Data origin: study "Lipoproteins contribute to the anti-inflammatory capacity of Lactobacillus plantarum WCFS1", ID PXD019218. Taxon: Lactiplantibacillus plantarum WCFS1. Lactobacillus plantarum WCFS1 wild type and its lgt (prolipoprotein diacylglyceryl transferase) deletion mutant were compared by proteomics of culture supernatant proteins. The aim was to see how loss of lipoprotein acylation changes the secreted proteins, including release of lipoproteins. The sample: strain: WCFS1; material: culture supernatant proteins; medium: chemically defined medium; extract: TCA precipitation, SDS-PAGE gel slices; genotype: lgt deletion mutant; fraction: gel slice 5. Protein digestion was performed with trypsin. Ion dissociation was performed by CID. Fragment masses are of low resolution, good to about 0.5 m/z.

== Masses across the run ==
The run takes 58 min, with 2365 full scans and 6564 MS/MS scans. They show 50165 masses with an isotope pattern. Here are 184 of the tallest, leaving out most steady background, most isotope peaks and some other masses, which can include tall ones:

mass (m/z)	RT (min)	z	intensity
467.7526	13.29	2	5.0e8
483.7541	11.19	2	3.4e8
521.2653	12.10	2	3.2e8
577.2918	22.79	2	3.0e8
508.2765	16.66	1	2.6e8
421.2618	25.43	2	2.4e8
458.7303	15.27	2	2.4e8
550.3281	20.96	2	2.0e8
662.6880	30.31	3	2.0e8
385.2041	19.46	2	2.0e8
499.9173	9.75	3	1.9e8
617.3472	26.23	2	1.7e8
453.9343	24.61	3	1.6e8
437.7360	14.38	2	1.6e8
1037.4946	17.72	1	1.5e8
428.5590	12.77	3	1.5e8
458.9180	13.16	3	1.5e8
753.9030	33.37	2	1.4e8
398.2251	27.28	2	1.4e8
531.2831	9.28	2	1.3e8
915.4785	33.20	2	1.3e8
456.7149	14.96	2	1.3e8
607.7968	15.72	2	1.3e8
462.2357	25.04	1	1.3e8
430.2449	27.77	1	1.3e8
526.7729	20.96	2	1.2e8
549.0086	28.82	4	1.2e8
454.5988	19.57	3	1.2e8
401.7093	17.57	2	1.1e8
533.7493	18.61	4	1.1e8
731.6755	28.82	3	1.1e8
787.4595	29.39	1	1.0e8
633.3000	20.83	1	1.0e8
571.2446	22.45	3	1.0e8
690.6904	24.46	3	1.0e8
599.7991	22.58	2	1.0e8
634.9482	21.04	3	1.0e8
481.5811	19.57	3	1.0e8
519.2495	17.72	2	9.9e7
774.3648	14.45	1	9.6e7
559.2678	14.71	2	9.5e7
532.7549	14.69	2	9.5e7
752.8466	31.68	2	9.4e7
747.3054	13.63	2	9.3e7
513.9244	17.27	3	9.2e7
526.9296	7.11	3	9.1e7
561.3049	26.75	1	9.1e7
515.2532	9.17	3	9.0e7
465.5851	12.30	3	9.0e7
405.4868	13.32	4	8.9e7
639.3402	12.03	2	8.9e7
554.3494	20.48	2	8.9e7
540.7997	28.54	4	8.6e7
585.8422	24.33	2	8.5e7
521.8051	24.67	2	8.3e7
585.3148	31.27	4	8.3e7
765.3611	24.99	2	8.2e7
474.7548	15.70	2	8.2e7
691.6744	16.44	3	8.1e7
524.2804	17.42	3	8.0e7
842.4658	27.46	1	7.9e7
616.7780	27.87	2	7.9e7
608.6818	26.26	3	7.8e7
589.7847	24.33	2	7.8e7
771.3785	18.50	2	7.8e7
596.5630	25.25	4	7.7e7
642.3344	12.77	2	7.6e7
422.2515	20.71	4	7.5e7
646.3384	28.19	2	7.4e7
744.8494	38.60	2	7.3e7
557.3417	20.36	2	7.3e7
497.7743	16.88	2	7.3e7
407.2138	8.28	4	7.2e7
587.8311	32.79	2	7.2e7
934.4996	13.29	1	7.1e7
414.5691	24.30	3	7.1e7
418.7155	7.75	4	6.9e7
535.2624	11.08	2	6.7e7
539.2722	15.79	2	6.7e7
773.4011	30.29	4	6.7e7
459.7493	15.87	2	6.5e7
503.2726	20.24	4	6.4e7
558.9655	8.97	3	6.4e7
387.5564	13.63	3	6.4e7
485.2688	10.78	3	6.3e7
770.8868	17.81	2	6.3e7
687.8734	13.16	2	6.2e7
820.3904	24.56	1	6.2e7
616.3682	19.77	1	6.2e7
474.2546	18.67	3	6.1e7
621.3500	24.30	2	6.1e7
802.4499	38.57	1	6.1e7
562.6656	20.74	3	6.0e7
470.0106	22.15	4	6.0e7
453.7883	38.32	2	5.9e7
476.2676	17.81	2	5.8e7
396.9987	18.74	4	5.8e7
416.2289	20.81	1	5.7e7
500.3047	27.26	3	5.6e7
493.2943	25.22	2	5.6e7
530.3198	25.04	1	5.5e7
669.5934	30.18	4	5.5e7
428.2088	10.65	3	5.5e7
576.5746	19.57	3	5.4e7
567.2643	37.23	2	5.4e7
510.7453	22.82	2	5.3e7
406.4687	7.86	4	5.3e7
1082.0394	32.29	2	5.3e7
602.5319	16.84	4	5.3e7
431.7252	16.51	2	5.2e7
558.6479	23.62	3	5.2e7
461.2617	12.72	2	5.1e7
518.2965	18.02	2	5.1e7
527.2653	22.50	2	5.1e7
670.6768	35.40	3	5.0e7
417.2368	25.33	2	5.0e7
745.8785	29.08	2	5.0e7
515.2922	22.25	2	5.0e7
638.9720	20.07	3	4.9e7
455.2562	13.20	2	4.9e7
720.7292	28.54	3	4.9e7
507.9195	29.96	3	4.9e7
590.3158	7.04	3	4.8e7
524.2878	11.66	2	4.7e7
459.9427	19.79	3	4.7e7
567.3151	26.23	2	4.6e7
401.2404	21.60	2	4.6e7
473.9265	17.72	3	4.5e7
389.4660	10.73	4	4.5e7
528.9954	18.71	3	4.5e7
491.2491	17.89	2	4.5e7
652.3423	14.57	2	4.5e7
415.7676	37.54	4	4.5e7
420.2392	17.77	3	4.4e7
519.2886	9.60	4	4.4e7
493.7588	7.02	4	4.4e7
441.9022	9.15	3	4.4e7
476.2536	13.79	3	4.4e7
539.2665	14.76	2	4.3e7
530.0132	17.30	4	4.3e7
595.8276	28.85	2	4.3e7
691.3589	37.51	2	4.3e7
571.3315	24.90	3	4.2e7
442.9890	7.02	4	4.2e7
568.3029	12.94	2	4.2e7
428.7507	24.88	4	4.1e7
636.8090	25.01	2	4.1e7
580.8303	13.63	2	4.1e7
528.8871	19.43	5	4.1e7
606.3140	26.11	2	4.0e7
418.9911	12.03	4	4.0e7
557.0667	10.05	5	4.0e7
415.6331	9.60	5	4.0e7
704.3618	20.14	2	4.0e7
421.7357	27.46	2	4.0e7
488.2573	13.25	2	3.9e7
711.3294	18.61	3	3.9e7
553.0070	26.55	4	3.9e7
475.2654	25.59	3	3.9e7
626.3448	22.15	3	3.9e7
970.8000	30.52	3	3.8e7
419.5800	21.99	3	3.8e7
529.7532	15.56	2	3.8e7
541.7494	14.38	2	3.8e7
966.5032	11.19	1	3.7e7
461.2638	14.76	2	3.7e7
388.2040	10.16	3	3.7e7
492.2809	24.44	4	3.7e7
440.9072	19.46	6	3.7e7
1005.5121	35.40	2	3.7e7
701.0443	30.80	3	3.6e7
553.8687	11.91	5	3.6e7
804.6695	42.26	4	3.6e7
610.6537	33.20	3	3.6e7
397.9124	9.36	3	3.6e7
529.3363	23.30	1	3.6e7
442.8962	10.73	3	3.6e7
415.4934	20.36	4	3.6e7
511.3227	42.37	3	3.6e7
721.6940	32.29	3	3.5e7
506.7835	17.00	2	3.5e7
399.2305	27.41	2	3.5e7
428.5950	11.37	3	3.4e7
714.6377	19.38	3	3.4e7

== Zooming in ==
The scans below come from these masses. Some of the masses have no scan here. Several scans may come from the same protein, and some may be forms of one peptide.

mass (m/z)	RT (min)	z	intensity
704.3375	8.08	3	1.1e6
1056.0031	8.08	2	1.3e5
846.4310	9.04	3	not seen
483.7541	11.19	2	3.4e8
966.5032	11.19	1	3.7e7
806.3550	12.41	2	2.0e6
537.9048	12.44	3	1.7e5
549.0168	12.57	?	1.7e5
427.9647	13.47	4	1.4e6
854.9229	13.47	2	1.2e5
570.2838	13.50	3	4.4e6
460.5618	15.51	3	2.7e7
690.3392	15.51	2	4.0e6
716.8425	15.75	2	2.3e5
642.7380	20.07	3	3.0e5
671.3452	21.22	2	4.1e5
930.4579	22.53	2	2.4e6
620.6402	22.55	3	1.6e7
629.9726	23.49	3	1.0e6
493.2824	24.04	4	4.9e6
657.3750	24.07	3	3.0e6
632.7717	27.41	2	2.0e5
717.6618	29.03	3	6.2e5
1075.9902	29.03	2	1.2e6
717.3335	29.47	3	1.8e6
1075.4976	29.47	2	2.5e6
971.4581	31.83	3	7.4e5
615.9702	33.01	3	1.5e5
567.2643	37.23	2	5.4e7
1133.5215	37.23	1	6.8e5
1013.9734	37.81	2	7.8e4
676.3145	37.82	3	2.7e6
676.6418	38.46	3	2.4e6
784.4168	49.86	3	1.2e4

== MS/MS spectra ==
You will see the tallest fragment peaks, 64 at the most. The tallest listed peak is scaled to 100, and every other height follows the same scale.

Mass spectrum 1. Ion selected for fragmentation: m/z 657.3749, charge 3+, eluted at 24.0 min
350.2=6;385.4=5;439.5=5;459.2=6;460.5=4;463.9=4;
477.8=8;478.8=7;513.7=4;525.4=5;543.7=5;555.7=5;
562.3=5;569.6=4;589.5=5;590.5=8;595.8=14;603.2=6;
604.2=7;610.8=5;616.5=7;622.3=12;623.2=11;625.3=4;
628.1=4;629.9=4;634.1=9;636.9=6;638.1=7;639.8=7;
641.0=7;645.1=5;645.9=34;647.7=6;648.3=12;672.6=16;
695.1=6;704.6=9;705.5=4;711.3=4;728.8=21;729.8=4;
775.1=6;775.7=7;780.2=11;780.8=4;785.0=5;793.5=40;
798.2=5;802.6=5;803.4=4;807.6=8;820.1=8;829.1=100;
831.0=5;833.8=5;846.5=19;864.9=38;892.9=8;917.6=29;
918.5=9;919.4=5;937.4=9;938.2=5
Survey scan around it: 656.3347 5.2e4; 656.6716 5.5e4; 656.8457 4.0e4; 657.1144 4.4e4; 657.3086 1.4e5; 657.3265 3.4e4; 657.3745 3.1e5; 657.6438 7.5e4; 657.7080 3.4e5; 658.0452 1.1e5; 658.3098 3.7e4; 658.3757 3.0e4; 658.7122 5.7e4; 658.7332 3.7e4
Call: ANKAELVNNVAAATNLTKK - 0.99
Assignments:
385.4,b4
477.8,b9++
595.8,y17+++
634.1,b13++ or y18+++
672.6,y13++
704.6,y6
705.5,y6 isotope
728.8,y14++
793.5,y15++
829.1,y16++
846.5,y8
892.9,y17++
917.6,y9
918.5,y9 isotope

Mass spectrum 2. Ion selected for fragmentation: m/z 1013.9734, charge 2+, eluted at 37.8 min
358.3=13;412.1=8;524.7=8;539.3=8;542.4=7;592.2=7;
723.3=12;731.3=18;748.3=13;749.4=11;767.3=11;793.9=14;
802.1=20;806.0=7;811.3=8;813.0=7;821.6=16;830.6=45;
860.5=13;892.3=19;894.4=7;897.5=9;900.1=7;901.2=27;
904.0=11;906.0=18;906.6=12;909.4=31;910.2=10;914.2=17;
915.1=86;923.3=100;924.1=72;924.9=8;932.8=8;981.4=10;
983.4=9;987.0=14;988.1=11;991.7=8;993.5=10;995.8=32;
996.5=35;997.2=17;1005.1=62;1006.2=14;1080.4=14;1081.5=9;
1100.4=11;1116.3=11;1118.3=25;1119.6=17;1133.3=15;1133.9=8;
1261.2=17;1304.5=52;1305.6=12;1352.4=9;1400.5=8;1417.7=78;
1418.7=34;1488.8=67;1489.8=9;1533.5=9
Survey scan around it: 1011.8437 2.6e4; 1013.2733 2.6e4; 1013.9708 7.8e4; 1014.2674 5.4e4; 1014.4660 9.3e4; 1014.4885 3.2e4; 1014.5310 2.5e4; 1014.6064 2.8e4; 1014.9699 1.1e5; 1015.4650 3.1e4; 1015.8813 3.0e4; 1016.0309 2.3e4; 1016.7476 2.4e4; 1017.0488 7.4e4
Call: YGSWSNAKSHWLANGWY - 0.99
Assignments:
539.3,y4
592.2,y5-H2O
723.3,y6
748.3,b7-H2O
767.3,y13++
802.1,b14++
830.6,b15++
860.5,y14++
892.3,y7-NH3
894.4,b8
904.0,y15++
909.4,y7
910.2,y7 isotope
923.3,b16++ or y16-H2O++
981.4,b9
1005.1,precursor-H2O++
1100.4,b10-H2O
1118.3,b10
1133.3,y9
1304.5,b11
1305.6,b11 isotope
1400.5,b12-NH3
1417.7,b12
1418.7,b12 isotope
1488.8,b13
1489.8,b13 isotope
1533.5,y13

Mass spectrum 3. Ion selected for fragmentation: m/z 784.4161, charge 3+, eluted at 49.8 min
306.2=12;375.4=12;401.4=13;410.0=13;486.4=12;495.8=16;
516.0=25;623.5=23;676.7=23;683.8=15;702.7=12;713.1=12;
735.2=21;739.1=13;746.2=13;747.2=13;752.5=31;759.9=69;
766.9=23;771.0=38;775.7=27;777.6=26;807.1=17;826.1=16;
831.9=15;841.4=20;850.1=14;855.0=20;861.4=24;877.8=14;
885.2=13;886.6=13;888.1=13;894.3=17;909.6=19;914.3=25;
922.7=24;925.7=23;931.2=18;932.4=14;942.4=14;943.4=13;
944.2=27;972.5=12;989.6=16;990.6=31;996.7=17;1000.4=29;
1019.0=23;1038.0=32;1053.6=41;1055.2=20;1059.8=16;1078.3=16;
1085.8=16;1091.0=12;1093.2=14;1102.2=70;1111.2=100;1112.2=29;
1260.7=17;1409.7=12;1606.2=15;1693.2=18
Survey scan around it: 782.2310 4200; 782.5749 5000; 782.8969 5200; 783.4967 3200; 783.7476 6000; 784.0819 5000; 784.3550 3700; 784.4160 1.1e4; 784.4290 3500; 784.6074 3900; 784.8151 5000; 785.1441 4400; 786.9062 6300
Call: KDATAAVDAVFASIQDTLAKGEK isolated at M+2 - 0.80 / KDATAAVDAVFASIQ(deam)DTLAKGEK isolated at M+1 - 0.20
A deamidated peptide is hard to tell from a heavier isotope of the unmodified one.
Assignments, assuming the first:
735.2,b22+++ or y22-H2O+++
861.4,y8
909.6,b18++
942.4,b10
972.5,y9-NH3
989.6,y9
1038.0,b21++
1053.6,y21++
1093.2,b22-H2O++
1102.2,b22++
1111.2,y22++
1260.7,y12

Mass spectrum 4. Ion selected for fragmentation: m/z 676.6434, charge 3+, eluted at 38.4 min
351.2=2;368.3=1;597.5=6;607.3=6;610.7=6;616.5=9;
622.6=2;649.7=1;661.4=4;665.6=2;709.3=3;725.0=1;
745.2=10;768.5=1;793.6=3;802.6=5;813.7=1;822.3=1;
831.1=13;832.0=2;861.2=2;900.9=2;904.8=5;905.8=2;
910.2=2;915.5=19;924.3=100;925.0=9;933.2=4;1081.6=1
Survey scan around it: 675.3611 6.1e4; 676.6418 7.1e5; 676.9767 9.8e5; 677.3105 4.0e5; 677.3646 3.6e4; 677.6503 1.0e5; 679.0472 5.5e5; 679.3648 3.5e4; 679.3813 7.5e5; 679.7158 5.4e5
Call: YGSWSNAKSHWLAN(deam)GWY - 0.90 / YGSWSN(deam)AKSHWLANGWY - 0.05
Positional isomers that this scan does not fully resolve.
Assignments, assuming the first:
616.5,b16+++ or y16-H2O+++
709.3,b12++
745.2,b13++
802.6,b14++
831.1,b15++
861.2,y14++
904.8,y15++
924.3,b16++
933.2,y16++

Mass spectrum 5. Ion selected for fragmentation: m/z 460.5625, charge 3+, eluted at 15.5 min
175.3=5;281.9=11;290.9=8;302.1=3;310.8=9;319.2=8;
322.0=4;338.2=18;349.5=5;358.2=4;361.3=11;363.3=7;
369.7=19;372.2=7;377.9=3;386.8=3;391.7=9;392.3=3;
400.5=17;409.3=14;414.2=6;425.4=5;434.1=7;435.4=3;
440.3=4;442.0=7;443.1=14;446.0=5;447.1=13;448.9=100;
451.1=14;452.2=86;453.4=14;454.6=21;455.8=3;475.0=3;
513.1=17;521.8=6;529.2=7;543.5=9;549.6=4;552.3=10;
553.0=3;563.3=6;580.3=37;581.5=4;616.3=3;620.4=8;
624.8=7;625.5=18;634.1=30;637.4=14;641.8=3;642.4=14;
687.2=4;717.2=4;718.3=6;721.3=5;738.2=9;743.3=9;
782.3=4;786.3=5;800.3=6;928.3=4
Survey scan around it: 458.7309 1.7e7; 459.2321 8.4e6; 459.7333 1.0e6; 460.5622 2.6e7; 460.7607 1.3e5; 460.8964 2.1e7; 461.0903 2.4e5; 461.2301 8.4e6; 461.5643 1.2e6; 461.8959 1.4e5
Call: IYHVETGQNYR - 0.99
Assignments:
290.9,y4++
319.2,y5++
338.2,y2
369.7,y6++
372.2,b6++
391.7,b7-H2O++
400.5,b7++
414.2,b3
452.2,y3
453.4,y3 isotope
454.6,precursor-H2O+++
521.8,b9++
552.3,y9++
580.3,y4
634.1,y10++
637.4,y5
642.4,b5
721.3,y6-NH3
738.2,y6
743.3,b6

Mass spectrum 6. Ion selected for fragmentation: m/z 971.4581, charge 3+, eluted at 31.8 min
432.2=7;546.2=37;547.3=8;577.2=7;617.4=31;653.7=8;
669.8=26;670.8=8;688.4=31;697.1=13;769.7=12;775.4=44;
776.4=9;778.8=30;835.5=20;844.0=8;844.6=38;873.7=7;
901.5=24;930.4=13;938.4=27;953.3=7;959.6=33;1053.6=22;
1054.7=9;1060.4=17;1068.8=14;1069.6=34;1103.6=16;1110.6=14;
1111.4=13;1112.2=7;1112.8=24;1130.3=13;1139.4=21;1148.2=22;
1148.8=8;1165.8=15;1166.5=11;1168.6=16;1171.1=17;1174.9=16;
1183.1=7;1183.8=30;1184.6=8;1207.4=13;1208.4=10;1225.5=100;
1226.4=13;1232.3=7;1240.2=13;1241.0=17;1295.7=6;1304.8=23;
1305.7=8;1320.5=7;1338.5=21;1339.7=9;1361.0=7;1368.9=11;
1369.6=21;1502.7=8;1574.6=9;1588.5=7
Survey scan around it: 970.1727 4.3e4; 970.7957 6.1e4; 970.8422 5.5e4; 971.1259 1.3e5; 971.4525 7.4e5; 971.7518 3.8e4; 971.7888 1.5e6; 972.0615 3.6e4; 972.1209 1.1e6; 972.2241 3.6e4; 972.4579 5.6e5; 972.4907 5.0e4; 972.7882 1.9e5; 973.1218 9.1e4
Call: N(deam)GQYIGKYQLSASYLN(deam)GDYSAANQER - 0.85 / NGQ(deam)YIGKYQLSASYLN(deam)GDYSAANQER - 0.05
Positional isomers that this scan does not fully resolve.
Assignments, assuming the first:
432.2,y3
546.2,y4
547.3,y4 isotope
577.2,b5
617.4,y5
669.8,y12++
688.4,y6
775.4,y7
776.4,y7 isotope
835.5,b15-H2O++
844.6,b15++
873.7,y16++
930.4,y17++ or b17++
938.4,y8
1053.6,b9 or y9
1069.6,b19++
1110.6,y10
1112.8,b20++
1148.8,b21++
1166.5,b10
1168.6,y21++
1207.4,y11-H2O
1208.4,y11-H2O isotope
1225.5,y11
1226.4,y11 isotope
1232.3,b23-H2O++
1241.0,b23++
1320.5,y12-H2O
1338.5,y12
1339.7,y12 isotope
1369.6,b25++
1574.6,b14
1588.5,y14

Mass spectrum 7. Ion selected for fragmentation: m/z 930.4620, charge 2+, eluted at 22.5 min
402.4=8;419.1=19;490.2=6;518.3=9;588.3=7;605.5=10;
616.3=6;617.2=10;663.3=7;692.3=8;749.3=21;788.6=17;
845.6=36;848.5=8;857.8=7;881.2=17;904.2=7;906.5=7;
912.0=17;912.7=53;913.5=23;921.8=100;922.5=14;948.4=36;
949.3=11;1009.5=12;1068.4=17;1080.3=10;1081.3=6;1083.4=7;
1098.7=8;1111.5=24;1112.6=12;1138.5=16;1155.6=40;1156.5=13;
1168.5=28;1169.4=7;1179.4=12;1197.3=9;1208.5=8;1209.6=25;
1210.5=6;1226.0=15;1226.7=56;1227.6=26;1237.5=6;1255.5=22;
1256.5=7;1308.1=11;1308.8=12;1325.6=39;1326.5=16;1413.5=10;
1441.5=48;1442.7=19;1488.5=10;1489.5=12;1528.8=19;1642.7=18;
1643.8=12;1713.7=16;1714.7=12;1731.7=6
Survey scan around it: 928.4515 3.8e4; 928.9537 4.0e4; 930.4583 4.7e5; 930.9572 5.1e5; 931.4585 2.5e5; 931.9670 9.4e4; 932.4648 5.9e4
Call: VANSYVASRYGSWSNAK - 0.99
Assignments:
419.1,y4
518.3,b5-NH3
588.3,y5-NH3
616.3,b6-H2O
617.2,b6-NH3
663.3,y12++
692.3,y6
749.3,y7
788.6,y14++
845.6,y15++
881.2,y16++
921.8,precursor-H2O++
948.4,b9
949.3,b9 isotope
1068.4,y9
1083.4,a10
1111.5,b10
1112.6,b10 isotope
1138.5,y10-NH3
1155.6,y10
1156.5,y10 isotope
1168.5,b11
1169.4,b11 isotope
1208.5,y11-H2O
1209.6,y11-NH3
1210.5,y11-NH3 isotope
1226.7,y11
1227.6,y11 isotope
1237.5,b12-H2O
1255.5,b12
1256.5,b12 isotope
1325.6,y12
1326.5,y12 isotope
1441.5,b13
1442.7,b13 isotope
1488.5,y13
1528.8,b14
1642.7,b15
1643.8,b15 isotope
1713.7,b16
1714.7,b16 isotope

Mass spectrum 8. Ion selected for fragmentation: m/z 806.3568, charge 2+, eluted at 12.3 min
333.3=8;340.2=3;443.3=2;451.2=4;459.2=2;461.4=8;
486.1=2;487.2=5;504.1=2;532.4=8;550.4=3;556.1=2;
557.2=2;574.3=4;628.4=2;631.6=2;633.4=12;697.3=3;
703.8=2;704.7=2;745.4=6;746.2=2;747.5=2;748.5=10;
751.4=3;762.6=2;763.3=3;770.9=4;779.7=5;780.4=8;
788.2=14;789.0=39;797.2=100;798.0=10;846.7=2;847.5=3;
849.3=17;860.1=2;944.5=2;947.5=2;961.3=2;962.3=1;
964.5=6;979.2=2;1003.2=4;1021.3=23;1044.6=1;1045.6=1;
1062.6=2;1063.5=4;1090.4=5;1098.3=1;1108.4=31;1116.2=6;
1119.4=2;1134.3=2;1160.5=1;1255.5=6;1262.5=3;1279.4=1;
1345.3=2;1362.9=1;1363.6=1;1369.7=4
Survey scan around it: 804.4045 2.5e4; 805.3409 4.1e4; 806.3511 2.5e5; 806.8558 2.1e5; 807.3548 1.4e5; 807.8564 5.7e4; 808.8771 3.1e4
Call: QNNFSGDTDTAQTGR - 0.99
Assignments:
333.3,y3
340.2,b3-NH3
443.3,y4-H2O
461.4,y4
487.2,b4-NH3
532.4,y5
574.3,b5-NH3
633.4,y6
745.4,b7-H2O
748.5,y7
763.3,b7
797.2,precursor-H2O++
847.5,b8-NH3
849.3,y8
964.5,y9
1021.3,y10
1063.5,b10-NH3
1090.4,y11-H2O
1108.4,y11
1255.5,y12
1262.5,b12-NH3
1369.7,y13

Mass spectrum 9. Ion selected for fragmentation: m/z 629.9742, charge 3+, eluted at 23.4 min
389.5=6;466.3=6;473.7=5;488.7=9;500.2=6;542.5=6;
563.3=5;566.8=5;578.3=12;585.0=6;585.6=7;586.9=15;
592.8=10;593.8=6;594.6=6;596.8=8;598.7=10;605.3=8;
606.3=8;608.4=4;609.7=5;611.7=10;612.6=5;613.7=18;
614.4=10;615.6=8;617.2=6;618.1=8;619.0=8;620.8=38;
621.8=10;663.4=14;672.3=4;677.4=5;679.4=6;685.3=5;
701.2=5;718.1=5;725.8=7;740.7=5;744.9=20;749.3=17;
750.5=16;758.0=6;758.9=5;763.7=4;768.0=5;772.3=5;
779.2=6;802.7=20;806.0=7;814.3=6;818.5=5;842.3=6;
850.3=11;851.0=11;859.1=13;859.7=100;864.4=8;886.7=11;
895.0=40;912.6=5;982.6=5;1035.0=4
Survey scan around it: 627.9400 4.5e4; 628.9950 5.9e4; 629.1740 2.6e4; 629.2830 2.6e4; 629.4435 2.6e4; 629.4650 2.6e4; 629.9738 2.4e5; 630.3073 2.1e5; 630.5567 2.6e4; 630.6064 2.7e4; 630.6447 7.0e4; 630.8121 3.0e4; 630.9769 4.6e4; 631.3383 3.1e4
Relative to scan 7, the neutral mass is about 27.99 Da heavier. Recurring here: scan 7's y7 and y12++. Moved by the same mass, divided by the ion's charge: that scan's y14++ to 802.7, y15++ to 859.7, y16++ to 895.0.
Call: VANS(fo)YVASRYGSWSNAK - 0.90
Assignments:
488.7,b9++
563.3,b5
578.3,y10++
598.7,b11++
605.3,y5
613.7,y11++
663.4,y12++
744.9,y13++
749.3,y7
802.7,y14++
859.7,y15++
895.0,y16++

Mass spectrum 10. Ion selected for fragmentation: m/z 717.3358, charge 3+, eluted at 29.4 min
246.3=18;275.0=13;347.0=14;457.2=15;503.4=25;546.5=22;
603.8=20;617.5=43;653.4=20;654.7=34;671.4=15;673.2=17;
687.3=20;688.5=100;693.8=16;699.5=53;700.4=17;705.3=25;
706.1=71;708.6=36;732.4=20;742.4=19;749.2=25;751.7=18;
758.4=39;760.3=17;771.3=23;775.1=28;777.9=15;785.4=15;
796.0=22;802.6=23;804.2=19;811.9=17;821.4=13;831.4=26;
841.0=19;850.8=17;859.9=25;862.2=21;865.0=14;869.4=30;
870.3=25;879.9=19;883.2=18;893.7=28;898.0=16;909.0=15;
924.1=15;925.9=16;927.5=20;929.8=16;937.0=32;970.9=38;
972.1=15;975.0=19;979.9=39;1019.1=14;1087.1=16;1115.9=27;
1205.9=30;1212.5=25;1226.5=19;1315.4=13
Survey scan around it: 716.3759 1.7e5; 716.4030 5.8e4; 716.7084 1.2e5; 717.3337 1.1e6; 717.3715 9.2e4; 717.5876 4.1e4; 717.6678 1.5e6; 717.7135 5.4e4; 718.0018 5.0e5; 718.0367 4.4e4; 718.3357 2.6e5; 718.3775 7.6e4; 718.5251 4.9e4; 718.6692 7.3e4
Call: YQLSASYLNGDYSAANQER - 0.90
Assignments:
617.5,y5
671.4,y6-NH3
688.5,y6 or b12++
758.4,b14-H2O++ or y7-NH3
859.9,b16++
924.1,b17++
929.8,y17++
1212.5,b11

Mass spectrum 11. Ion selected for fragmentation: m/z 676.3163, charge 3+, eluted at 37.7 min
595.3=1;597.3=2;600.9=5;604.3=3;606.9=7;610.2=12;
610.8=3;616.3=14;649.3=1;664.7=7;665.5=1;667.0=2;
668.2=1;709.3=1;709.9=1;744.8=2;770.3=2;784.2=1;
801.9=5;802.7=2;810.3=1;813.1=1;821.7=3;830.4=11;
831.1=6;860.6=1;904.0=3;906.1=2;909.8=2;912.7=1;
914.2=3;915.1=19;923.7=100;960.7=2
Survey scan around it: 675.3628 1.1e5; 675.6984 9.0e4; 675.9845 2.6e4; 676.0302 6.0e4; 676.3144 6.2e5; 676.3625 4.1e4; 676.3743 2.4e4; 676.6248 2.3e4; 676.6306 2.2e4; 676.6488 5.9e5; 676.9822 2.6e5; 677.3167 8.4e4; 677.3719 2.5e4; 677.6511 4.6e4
The same neutral mass as scan 2, at another charge and at about the same time. The peaks in common include scan 2's b14++, b15++ and y15++.
Call: YGSWSNAKSHWLANGWY - 0.99
Assignments:
610.2,y5
616.3,b16+++ or y16-H2O+++
744.8,b13++
801.9,b14++
830.4,b15++
904.0,y15++
923.7,b16++

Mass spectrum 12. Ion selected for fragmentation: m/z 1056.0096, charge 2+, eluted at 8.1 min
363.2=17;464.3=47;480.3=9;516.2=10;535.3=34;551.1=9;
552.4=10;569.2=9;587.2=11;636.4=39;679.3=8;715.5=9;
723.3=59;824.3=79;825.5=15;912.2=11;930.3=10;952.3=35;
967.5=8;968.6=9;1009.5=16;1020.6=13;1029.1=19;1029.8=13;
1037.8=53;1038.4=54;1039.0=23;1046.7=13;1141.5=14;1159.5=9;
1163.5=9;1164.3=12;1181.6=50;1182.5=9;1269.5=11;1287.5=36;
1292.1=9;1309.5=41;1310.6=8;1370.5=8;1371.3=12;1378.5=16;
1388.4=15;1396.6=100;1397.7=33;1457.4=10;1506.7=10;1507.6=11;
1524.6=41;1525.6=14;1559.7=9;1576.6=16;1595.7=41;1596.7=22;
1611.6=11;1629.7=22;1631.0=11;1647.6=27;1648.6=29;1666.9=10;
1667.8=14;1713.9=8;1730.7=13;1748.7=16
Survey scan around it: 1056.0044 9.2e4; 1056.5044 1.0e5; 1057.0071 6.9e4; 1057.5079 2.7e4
Call: ASSQAAAQSQQTQTSTATTSR - 0.99
Assignments:
363.2,y3
464.3,y4
516.2,b6
535.3,y5
569.2,b7-H2O
587.2,b7
636.4,y6
715.5,b8
723.3,y7
824.3,y8
825.5,y8 isotope
912.2,b10-H2O
930.3,b10
952.3,y9
1020.6,y20++
1141.5,b12-H2O
1159.5,b12
1163.5,y11-H2O
1181.6,y11
1182.5,y11 isotope
1269.5,b13-H2O
1287.5,b13
1309.5,y12
1310.6,y12 isotope
1370.5,b14-H2O
1378.5,y13-H2O
1388.4,b14
1396.6,y13
1397.7,y13 isotope
1506.7,y14-H2O
1507.6,y14-NH3
1524.6,y14
1525.6,y14 isotope
1559.7,b16-NH3
1576.6,b16
1595.7,y15
1596.7,y15 isotope
1629.7,b17-H2O
1647.6,b17
1648.6,b17 isotope
1666.9,y16
1730.7,b18-H2O
1748.7,b18

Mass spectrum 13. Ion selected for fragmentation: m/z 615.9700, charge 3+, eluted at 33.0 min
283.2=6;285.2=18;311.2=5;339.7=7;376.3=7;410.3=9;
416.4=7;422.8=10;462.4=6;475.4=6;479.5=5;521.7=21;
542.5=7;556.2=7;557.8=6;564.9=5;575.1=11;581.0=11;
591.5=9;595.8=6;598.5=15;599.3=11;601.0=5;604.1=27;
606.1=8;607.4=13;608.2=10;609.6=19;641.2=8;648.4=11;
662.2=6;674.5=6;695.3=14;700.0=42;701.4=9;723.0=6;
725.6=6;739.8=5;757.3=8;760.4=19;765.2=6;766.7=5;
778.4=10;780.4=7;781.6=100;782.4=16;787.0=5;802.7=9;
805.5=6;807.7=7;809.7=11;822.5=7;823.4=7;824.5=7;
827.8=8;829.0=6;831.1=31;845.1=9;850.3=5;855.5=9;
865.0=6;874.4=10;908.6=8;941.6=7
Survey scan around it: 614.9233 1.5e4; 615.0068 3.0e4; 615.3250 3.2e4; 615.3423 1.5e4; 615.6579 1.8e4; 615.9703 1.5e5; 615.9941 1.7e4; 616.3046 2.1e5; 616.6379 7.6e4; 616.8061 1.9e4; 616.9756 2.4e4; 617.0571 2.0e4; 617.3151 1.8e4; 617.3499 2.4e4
Call: NAVYFSTEDAARAAGFR - 0.80
Assignments:
285.2,b3
410.3,y8++
700.0,y13++
781.6,y14++
831.1,y15++

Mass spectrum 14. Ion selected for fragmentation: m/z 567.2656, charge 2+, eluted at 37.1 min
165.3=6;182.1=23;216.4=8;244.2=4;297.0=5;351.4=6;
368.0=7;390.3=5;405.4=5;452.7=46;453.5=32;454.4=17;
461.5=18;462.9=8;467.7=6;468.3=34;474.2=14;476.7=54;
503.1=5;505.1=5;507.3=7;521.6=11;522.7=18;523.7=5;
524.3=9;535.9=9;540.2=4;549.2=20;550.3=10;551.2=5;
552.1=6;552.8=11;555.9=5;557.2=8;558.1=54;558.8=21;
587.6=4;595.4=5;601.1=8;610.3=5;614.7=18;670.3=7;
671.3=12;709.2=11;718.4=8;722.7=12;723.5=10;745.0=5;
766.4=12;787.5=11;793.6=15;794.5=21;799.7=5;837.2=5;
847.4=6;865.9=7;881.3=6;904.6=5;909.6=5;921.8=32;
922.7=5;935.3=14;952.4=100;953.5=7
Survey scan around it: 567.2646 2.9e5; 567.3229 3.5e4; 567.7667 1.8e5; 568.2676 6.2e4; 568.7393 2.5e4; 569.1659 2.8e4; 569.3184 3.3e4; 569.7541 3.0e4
Against scan 2, this peptide measures about 893.42 Da lighter. Shared peaks include scan 2's y7. Moved by the same mass: scan 2's b12 to 524.3 (b4 here), b13 to 595.4 (b5 here).
Call: SHWLANGWY - 0.99
Assignments:
182.1,y1
368.0,y2
476.7,b8++
524.3,b4
558.1,precursor-H2O++
595.4,b5
610.3,y5
709.2,b6
766.4,b7
909.6,y7
935.3,b8-NH3
952.4,b8
953.5,b8 isotope

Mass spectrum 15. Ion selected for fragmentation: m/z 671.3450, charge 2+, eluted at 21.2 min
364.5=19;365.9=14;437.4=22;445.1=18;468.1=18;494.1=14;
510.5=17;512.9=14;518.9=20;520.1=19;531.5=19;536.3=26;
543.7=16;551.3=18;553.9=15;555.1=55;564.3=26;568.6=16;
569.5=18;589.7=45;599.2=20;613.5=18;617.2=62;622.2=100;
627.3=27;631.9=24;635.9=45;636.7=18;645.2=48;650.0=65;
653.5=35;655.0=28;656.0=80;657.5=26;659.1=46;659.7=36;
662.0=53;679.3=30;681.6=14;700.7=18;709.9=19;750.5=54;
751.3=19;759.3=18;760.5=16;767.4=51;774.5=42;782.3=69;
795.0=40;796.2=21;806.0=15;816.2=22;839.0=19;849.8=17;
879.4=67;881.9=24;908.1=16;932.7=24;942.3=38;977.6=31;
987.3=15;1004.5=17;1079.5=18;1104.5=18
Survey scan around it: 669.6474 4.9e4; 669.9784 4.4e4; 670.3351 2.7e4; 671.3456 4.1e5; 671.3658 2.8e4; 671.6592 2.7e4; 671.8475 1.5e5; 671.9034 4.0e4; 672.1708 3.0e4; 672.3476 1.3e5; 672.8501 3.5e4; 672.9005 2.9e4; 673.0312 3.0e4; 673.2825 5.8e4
Call: YVTVEAGQGVYR - 0.99
Assignments:
437.4,y3
445.1,b4-H2O
494.1,y4
564.3,a5
589.7,y11++
622.2,y5
662.0,precursor-H2O++
679.3,y6
750.5,y7
751.3,y7 isotope
879.4,y8
1004.5,b10
1079.5,y10

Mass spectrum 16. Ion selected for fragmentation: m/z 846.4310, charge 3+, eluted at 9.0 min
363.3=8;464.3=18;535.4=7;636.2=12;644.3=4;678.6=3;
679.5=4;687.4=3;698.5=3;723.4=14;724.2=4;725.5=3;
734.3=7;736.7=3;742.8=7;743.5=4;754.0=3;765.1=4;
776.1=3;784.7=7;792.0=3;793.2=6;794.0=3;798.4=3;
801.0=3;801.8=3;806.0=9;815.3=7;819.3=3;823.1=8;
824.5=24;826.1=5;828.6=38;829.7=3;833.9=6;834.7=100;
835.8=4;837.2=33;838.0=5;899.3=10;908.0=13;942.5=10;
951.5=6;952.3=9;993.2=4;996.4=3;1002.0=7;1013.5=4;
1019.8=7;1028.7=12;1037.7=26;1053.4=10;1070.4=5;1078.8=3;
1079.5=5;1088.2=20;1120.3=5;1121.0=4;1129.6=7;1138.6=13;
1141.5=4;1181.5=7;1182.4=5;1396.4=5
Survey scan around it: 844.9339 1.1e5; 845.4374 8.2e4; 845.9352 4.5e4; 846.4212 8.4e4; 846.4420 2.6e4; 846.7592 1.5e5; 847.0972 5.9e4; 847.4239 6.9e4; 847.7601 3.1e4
Compared with scan 12, this peptide measures about 426.27 Da heavier. Recurring here: scan 12's y3, y4, y5, y6, y7, y8, y9 and y11. Shifted by that mass: that scan's b6 to 942.5 (b10 here), b7 to 1013.5 (b11 here), b8 to 1141.5 (b12 here).
Call: QAVKASSQAAAQSQQTQTSTATTSR - 0.99
Assignments:
363.3,y3
464.3,y4
535.4,y5
636.2,y6
723.4,y7
724.2,y7 isotope
742.8,b15++
798.4,y15++
824.5,y8
833.9,y16++
899.3,b18-H2O++ or b18-NH3++
908.0,b18++
942.5,b10
951.5,b19++
952.3,y9
1002.0,b20++
1013.5,b11
1028.7,b21-H2O++
1037.7,b21++
1053.4,y10
1088.2,b22++
1120.3,y22++
1138.6,b23++
1141.5,b12
1181.5,y11
1182.4,y11 isotope

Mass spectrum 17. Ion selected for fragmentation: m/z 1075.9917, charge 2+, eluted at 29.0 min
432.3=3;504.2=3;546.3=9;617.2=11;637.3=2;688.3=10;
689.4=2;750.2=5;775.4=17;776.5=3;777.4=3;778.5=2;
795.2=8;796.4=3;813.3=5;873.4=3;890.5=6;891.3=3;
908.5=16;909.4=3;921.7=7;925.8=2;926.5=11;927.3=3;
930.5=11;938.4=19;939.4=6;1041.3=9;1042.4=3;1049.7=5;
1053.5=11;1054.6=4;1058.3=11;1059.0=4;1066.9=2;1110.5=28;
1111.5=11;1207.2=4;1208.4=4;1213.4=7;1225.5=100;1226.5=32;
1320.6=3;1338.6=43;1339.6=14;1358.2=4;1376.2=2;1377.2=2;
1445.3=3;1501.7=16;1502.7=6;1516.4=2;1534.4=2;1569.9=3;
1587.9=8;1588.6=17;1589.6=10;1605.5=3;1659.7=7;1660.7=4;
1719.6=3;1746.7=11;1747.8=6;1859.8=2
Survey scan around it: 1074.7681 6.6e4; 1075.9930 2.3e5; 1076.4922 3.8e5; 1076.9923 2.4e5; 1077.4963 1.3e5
Compared with scan 6, the neutral mass is about 761.38 Da lighter. The peaks in common include that scan's y3, y5, y6, y7, y8, y10, y11 and y12. Moved by the same mass: that scan's b14 to 813.3 (b7 here).
Call: YQLSASYLN(deam)GDYSAANQER - 0.99
Assignments:
432.3,y3
546.3,y4 or b5-NH3
617.2,y5
688.3,y6
689.4,y6 isotope
775.4,y7
776.5,y7 isotope
795.2,b7-H2O or y14++
813.3,b7
908.5,b8-H2O
926.5,b8
927.3,b8 isotope
930.5,y17++
938.4,y8
939.4,y8 isotope
1041.3,b9
1042.4,b9 isotope
1053.5,y9
1054.6,y9 isotope
1066.9,precursor-H2O++
1110.5,y10
1111.5,y10 isotope
1208.4,y11-NH3
1213.4,b11
1225.5,y11
1226.5,y11 isotope
1320.6,y12-H2O
1338.6,y12
1339.6,y12 isotope
1501.7,y13
1502.7,y13 isotope
1588.6,y14 or b15-NH3
1659.7,y15
1660.7,y15 isotope
1719.6,b16
1746.7,y16
1747.8,y16 isotope
1859.8,y17

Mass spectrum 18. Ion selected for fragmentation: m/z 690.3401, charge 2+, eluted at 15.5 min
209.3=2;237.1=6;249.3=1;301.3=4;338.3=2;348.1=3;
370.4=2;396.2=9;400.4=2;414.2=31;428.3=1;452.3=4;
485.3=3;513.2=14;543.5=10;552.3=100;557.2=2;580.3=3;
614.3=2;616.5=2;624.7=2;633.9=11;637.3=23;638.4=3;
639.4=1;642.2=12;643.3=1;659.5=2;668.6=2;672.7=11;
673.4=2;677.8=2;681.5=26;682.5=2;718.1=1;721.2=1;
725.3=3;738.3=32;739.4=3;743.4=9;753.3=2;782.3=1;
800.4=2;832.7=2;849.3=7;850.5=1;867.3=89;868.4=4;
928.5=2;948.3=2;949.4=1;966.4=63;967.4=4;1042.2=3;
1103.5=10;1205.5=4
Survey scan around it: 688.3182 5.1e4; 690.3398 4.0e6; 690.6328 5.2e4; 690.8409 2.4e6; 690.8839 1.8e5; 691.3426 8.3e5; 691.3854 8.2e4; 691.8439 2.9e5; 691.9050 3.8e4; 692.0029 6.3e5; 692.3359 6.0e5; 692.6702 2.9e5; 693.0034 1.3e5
The same neutral mass as scan 5, at another charge and at about the same time. The peaks in common include scan 5's b5, b6, y3, y4, y5, y6, y9++ and y10++.
Call: IYHVETGQNYR - 0.99
Assignments:
396.2,b3-H2O
414.2,b3
452.3,y3
485.3,a4
513.2,b4
543.5,y9-H2O++
552.3,y9++
580.3,y4
633.9,y10++
637.3,y5
638.4,y5 isotope
642.2,b5
643.3,b5 isotope
681.5,precursor-H2O++
725.3,b6-H2O
738.3,y6
739.4,y6 isotope
743.4,b6
800.4,b7
849.3,y7-H2O
867.3,y7
868.4,y7 isotope
928.5,b8
966.4,y8
967.4,y8 isotope
1103.5,y9
1205.5,b10

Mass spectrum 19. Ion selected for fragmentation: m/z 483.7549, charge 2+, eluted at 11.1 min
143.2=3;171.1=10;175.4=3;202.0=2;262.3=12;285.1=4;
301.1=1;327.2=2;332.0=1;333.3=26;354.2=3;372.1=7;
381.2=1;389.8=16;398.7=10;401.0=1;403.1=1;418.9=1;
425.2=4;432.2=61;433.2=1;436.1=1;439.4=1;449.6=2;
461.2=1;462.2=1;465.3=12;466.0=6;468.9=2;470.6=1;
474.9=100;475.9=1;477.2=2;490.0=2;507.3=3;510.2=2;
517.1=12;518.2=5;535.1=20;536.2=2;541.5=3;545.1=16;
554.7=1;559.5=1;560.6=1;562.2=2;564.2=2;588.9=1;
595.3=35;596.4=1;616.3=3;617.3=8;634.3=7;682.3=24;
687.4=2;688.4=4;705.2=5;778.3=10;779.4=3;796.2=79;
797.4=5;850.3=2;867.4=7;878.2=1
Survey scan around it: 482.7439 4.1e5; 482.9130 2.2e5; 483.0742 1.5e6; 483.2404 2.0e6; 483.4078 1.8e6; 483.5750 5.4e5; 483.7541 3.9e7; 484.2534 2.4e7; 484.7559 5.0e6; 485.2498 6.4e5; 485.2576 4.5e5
Against scan 7, the neutral mass is about 893.41 Da lighter. Shifted by that mass, divided by the ion's charge: that scan's y10 to 262.3 (y2 here), y11 to 333.3 (y3 here), y12 to 432.2 (y4 here), y13 to 595.3 (y5 here), y15++ to 398.7 (y7++ here).
Call: VANSYVASR - 0.99
Assignments:
143.2,a2
171.1,b2
262.3,y2
285.1,b3
333.3,y3
354.2,b4-H2O
372.1,b4
389.8,y7-H2O++
398.7,y7++
425.2,y8-H2O++
432.2,y4
433.2,y4 isotope
474.9,precursor-H2O++
507.3,a5
517.1,b5-H2O
595.3,y5
596.4,y5 isotope
616.3,b6-H2O
617.3,b6-NH3
634.3,b6
682.3,y6
687.4,b7-H2O
688.4,b7-NH3
705.2,b7
778.3,y7-H2O
779.4,y7-H2O isotope
796.2,y7
797.4,y7 isotope
867.4,y8

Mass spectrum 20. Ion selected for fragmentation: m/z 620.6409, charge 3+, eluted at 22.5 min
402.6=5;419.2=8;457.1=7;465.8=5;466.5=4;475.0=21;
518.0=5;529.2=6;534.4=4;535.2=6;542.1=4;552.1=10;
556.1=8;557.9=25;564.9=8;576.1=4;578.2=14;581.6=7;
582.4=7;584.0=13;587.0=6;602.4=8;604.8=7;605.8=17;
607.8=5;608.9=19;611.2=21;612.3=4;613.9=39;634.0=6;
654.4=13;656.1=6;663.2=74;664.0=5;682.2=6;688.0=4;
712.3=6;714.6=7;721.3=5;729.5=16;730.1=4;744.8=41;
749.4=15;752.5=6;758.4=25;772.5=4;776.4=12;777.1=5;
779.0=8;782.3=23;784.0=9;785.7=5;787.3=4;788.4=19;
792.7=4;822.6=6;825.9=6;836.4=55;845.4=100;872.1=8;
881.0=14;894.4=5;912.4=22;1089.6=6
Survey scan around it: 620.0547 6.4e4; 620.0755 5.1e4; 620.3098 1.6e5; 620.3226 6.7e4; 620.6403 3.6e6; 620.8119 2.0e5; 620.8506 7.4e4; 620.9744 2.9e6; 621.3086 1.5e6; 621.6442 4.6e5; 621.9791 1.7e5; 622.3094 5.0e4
The same neutral mass as scan 7, at another charge and at about the same time. The peaks in common include that scan's y4, y7, y12++, y14++, y15++ and y16++.
Call: VANSYVASRYGSWSNAK - 0.99
Assignments:
419.2,y4
475.0,b9++
535.2,b5
556.1,b10++
578.2,y10++
613.9,y11++
654.4,y12-H2O++
663.2,y12++
721.3,b13++
744.8,y13++
749.4,y7
788.4,y14++
836.4,y15-H2O++
845.4,y15++
872.1,y16-H2O++
881.0,y16++
912.4,y8

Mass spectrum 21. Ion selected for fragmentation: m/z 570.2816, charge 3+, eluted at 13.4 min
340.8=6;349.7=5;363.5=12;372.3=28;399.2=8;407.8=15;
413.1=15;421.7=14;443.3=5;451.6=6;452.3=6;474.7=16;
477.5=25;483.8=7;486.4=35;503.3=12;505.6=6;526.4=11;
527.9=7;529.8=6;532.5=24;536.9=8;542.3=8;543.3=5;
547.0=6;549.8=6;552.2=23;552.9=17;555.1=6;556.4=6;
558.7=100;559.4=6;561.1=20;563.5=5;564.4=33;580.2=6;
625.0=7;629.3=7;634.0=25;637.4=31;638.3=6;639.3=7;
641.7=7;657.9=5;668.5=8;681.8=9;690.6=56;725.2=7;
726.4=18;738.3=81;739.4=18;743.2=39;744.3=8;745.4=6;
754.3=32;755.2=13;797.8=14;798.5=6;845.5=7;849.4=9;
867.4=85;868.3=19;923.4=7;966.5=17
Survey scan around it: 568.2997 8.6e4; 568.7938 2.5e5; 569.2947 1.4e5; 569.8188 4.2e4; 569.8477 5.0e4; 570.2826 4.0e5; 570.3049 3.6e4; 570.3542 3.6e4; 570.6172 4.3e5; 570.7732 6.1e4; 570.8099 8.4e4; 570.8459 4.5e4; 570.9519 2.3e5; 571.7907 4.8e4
Against scan 5, this peptide measures about 329.16 Da heavier. Recurring here: scan 5's y5, y6, y9++ and y10++. Shifted by that mass, divided by the ion's charge: that scan's b3 to 743.2 (b6 here), b6++ to 536.9 (b9++ here), y5++ to 483.8 (y8++ here).
Call: NSKIYHVETGQNYR - 0.90
Assignments:
372.3,b6++
421.7,b7++
443.3,b4
474.7,y8-H2O++
477.5,b8-H2O++
483.8,y8++
486.4,b8++
503.3,y12+++
532.5,y13+++
536.9,b9++
552.2,y9++
564.4,precursor-H2O+++
629.3,b11++
634.0,y10++
637.4,y5
638.3,y5 isotope
690.6,y11++
726.4,b6-NH3
738.3,y6
739.4,y6 isotope
743.2,b6
744.3,b6 isotope
754.3,y12++
797.8,y13++
849.4,y7-H2O
867.4,y7
868.3,y7 isotope
966.5,y8

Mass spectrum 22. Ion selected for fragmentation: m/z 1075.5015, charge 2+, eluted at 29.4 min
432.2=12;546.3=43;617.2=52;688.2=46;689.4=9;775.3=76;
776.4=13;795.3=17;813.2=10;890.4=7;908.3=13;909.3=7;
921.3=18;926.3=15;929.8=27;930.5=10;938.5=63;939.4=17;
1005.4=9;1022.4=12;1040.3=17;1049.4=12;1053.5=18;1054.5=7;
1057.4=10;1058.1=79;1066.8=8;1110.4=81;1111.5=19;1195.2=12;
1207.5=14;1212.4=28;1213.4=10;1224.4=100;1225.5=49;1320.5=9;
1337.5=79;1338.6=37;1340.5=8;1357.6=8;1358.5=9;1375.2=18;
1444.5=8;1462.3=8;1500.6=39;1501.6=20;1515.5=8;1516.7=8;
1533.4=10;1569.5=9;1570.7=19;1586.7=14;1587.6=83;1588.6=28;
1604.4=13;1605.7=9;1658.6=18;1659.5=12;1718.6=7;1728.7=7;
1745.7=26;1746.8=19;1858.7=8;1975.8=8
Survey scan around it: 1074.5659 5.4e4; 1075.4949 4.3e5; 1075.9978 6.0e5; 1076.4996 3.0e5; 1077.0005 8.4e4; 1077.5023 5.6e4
Same neutral mass as scan 10, in a different charge state and at about the same time. Recurring here: scan 10's b11, y5 and y17++.
Call: YQLSASYLNGDYSAANQER - 0.99
Assignments:
432.2,y3
546.3,y4
617.2,y5
688.2,y6
689.4,y6 isotope
775.3,y7
776.4,y7 isotope
795.3,b7-H2O
813.2,b7
908.3,b8-H2O
926.3,b8
929.8,y17++
938.5,y8
939.4,y8 isotope
1022.4,b9-H2O
1040.3,b9
1053.5,y9
1054.5,y9 isotope
1110.4,y10
1111.5,y10 isotope
1207.5,y11-NH3
1212.4,b11
1213.4,b11 isotope
1224.4,y11
1225.5,y11 isotope
1320.5,y12-NH3
1337.5,y12
1338.6,y12 isotope
1357.6,b12-H2O
1358.5,b12-NH3
1444.5,b13-H2O
1462.3,b13
1500.6,y13
1501.6,y13 isotope
1569.5,y14-H2O
1570.7,y14-NH3
1586.7,b15-H2O
1587.6,y14
1588.6,y14 isotope
1658.6,y15
1659.5,y15 isotope
1718.6,b16
1728.7,y16-NH3
1745.7,y16
1746.8,y16 isotope
1858.7,y17
1975.8,b18

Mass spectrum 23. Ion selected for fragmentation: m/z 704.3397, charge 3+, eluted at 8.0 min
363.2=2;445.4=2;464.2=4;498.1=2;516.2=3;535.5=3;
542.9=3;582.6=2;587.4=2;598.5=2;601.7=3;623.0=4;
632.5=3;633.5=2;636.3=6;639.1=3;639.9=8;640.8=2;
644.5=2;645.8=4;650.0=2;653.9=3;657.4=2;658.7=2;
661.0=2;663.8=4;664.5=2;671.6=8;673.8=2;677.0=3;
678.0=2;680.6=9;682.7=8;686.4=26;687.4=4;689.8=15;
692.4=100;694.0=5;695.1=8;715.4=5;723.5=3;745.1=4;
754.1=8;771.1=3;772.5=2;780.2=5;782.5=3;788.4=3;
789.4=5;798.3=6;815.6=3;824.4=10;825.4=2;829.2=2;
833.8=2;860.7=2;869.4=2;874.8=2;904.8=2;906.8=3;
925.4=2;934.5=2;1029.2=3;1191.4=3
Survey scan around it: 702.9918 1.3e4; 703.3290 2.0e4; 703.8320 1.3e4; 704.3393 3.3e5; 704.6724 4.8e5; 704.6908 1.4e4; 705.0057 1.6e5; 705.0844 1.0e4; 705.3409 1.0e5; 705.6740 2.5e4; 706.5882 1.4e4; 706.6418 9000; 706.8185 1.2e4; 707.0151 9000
The same neutral mass as scan 12, in a different charge state and at about the same time. Shared peaks include scan 12's b6, b8, y3, y4, y6, y7 and y8.
Call: ASSQAAAQSQQTQTSTATTSR - 0.99
Assignments:
363.2,y3
464.2,y4
516.2,b6
636.3,y6
689.8,y13-H2O++
695.1,b14++
715.4,b8
723.5,y7
798.3,y15++
824.4,y8
825.4,y8 isotope
869.4,y17++
874.8,b18++
934.5,y9-H2O

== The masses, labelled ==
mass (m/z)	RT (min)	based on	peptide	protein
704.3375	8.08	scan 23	ASSQAAAQSQQTQTSTATTSR	Cell surface protein, lipoprotein (F9ULS6)
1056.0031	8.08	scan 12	ASSQAAAQSQQTQTSTATTSR	Cell surface protein, lipoprotein (F9ULS6)
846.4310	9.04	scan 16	QAVKASSQAAAQSQQTQTSTATTSR	Cell surface protein, lipoprotein (F9ULS6)
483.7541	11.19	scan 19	VANSYVASR	Putative cell wall hydrolase LytN (A0A1E3KPR1)
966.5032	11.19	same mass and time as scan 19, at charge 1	VANSYVASR	Putative cell wall hydrolase LytN (A0A1E3KPR1)
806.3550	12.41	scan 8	QNNFSGDTDTAQTGR	Cell surface protein, lipoprotein (F9ULS6)
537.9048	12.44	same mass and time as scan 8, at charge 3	QNNFSGDTDTAQTGR	Cell surface protein, lipoprotein (F9ULS6)
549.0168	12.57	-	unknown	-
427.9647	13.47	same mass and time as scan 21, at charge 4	NSKIYHVETGQNYR	Cell surface protein, lipoprotein (F9ULS6)
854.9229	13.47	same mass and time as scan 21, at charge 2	NSKIYHVETGQNYR	Cell surface protein, lipoprotein (F9ULS6)
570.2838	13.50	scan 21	NSKIYHVETGQNYR	Cell surface protein, lipoprotein (F9ULS6)
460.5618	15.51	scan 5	IYHVETGQNYR	Cell surface protein, lipoprotein (F9ULS6)
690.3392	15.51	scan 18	IYHVETGQNYR	Cell surface protein, lipoprotein (F9ULS6)
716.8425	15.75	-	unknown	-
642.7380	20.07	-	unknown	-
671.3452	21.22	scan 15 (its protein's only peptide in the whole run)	YVTVEAGQGVYR	Extracellular protein, with LysM peptidoglycan binding domain (F9UPL2) (rests on one peptide)
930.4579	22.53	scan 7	VANSYVASRYGSWSNAK	Putative cell wall hydrolase LytN (A0A1E3KPR1)
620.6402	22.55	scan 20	VANSYVASRYGSWSNAK	Putative cell wall hydrolase LytN (A0A1E3KPR1)
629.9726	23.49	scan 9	VANS(fo)YVASRYGSWSNAK	Putative cell wall hydrolase LytN (A0A1E3KPR1)
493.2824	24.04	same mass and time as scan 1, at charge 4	ANKAELVNNVAAATNLTKK	hbsU
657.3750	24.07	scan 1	ANKAELVNNVAAATNLTKK	hbsU
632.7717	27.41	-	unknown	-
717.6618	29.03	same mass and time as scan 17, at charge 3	YQLSASYLN(deam)GDYSAANQER	Putative cell wall hydrolase LytN (A0A1E3KPR1)
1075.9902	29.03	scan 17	YQLSASYLN(deam)GDYSAANQER	Putative cell wall hydrolase LytN (A0A1E3KPR1)
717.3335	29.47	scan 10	YQLSASYLNGDYSAANQER	Putative cell wall hydrolase LytN (A0A1E3KPR1)
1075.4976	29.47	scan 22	YQLSASYLNGDYSAANQER	Putative cell wall hydrolase LytN (A0A1E3KPR1)
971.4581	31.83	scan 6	N(deam)GQYIGKYQLSASYLN(deam)GDYSAANQER (site uncertain)	Putative cell wall hydrolase LytN (A0A1E3KPR1)
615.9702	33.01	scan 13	NAVYFSTEDAARAAGFR (uncertain)	Cell surface protein, lipoprotein (F9ULS6), if the peptide is right
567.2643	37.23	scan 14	SHWLANGWY	Putative cell wall hydrolase LytN (A0A1E3KPR1)
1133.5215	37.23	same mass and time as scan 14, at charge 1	SHWLANGWY	Putative cell wall hydrolase LytN (A0A1E3KPR1)
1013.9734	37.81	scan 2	YGSWSNAKSHWLANGWY	Putative cell wall hydrolase LytN (A0A1E3KPR1)
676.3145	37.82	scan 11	YGSWSNAKSHWLANGWY	Putative cell wall hydrolase LytN (A0A1E3KPR1)
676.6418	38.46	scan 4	YGSWSNAKSHWLAN(deam)GWY (site uncertain)	Putative cell wall hydrolase LytN (A0A1E3KPR1)
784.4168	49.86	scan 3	KDATAAVDAVFASIQDTLAKGEK isolated at M+2 (uncertain)	hbsU

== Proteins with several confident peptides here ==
- Scans 1 and 3: 2 peptides of DNA-binding protein HU (hbsU, F9UPK7). These scans cover residues 2-42 of its 91 residues.
- Scans 2, 4, 6, 7, 9, 10, 11, 14, 17, 19, 20 and 22: 6 peptides of Putative cell wall hydrolase LytN (LPJSA22_03333, A0A1E3KPR1). These scans cover residues 187-238 of its 238 residues.
- Scans 5, 8, 12, 16, 18, 21 and 23: 5 peptides of Cell surface protein, lipoprotein (lp_0689, F9ULS6). These scans cover residues 139-178 and 184-197 of its 222 residues. Scan 13 may belong here too.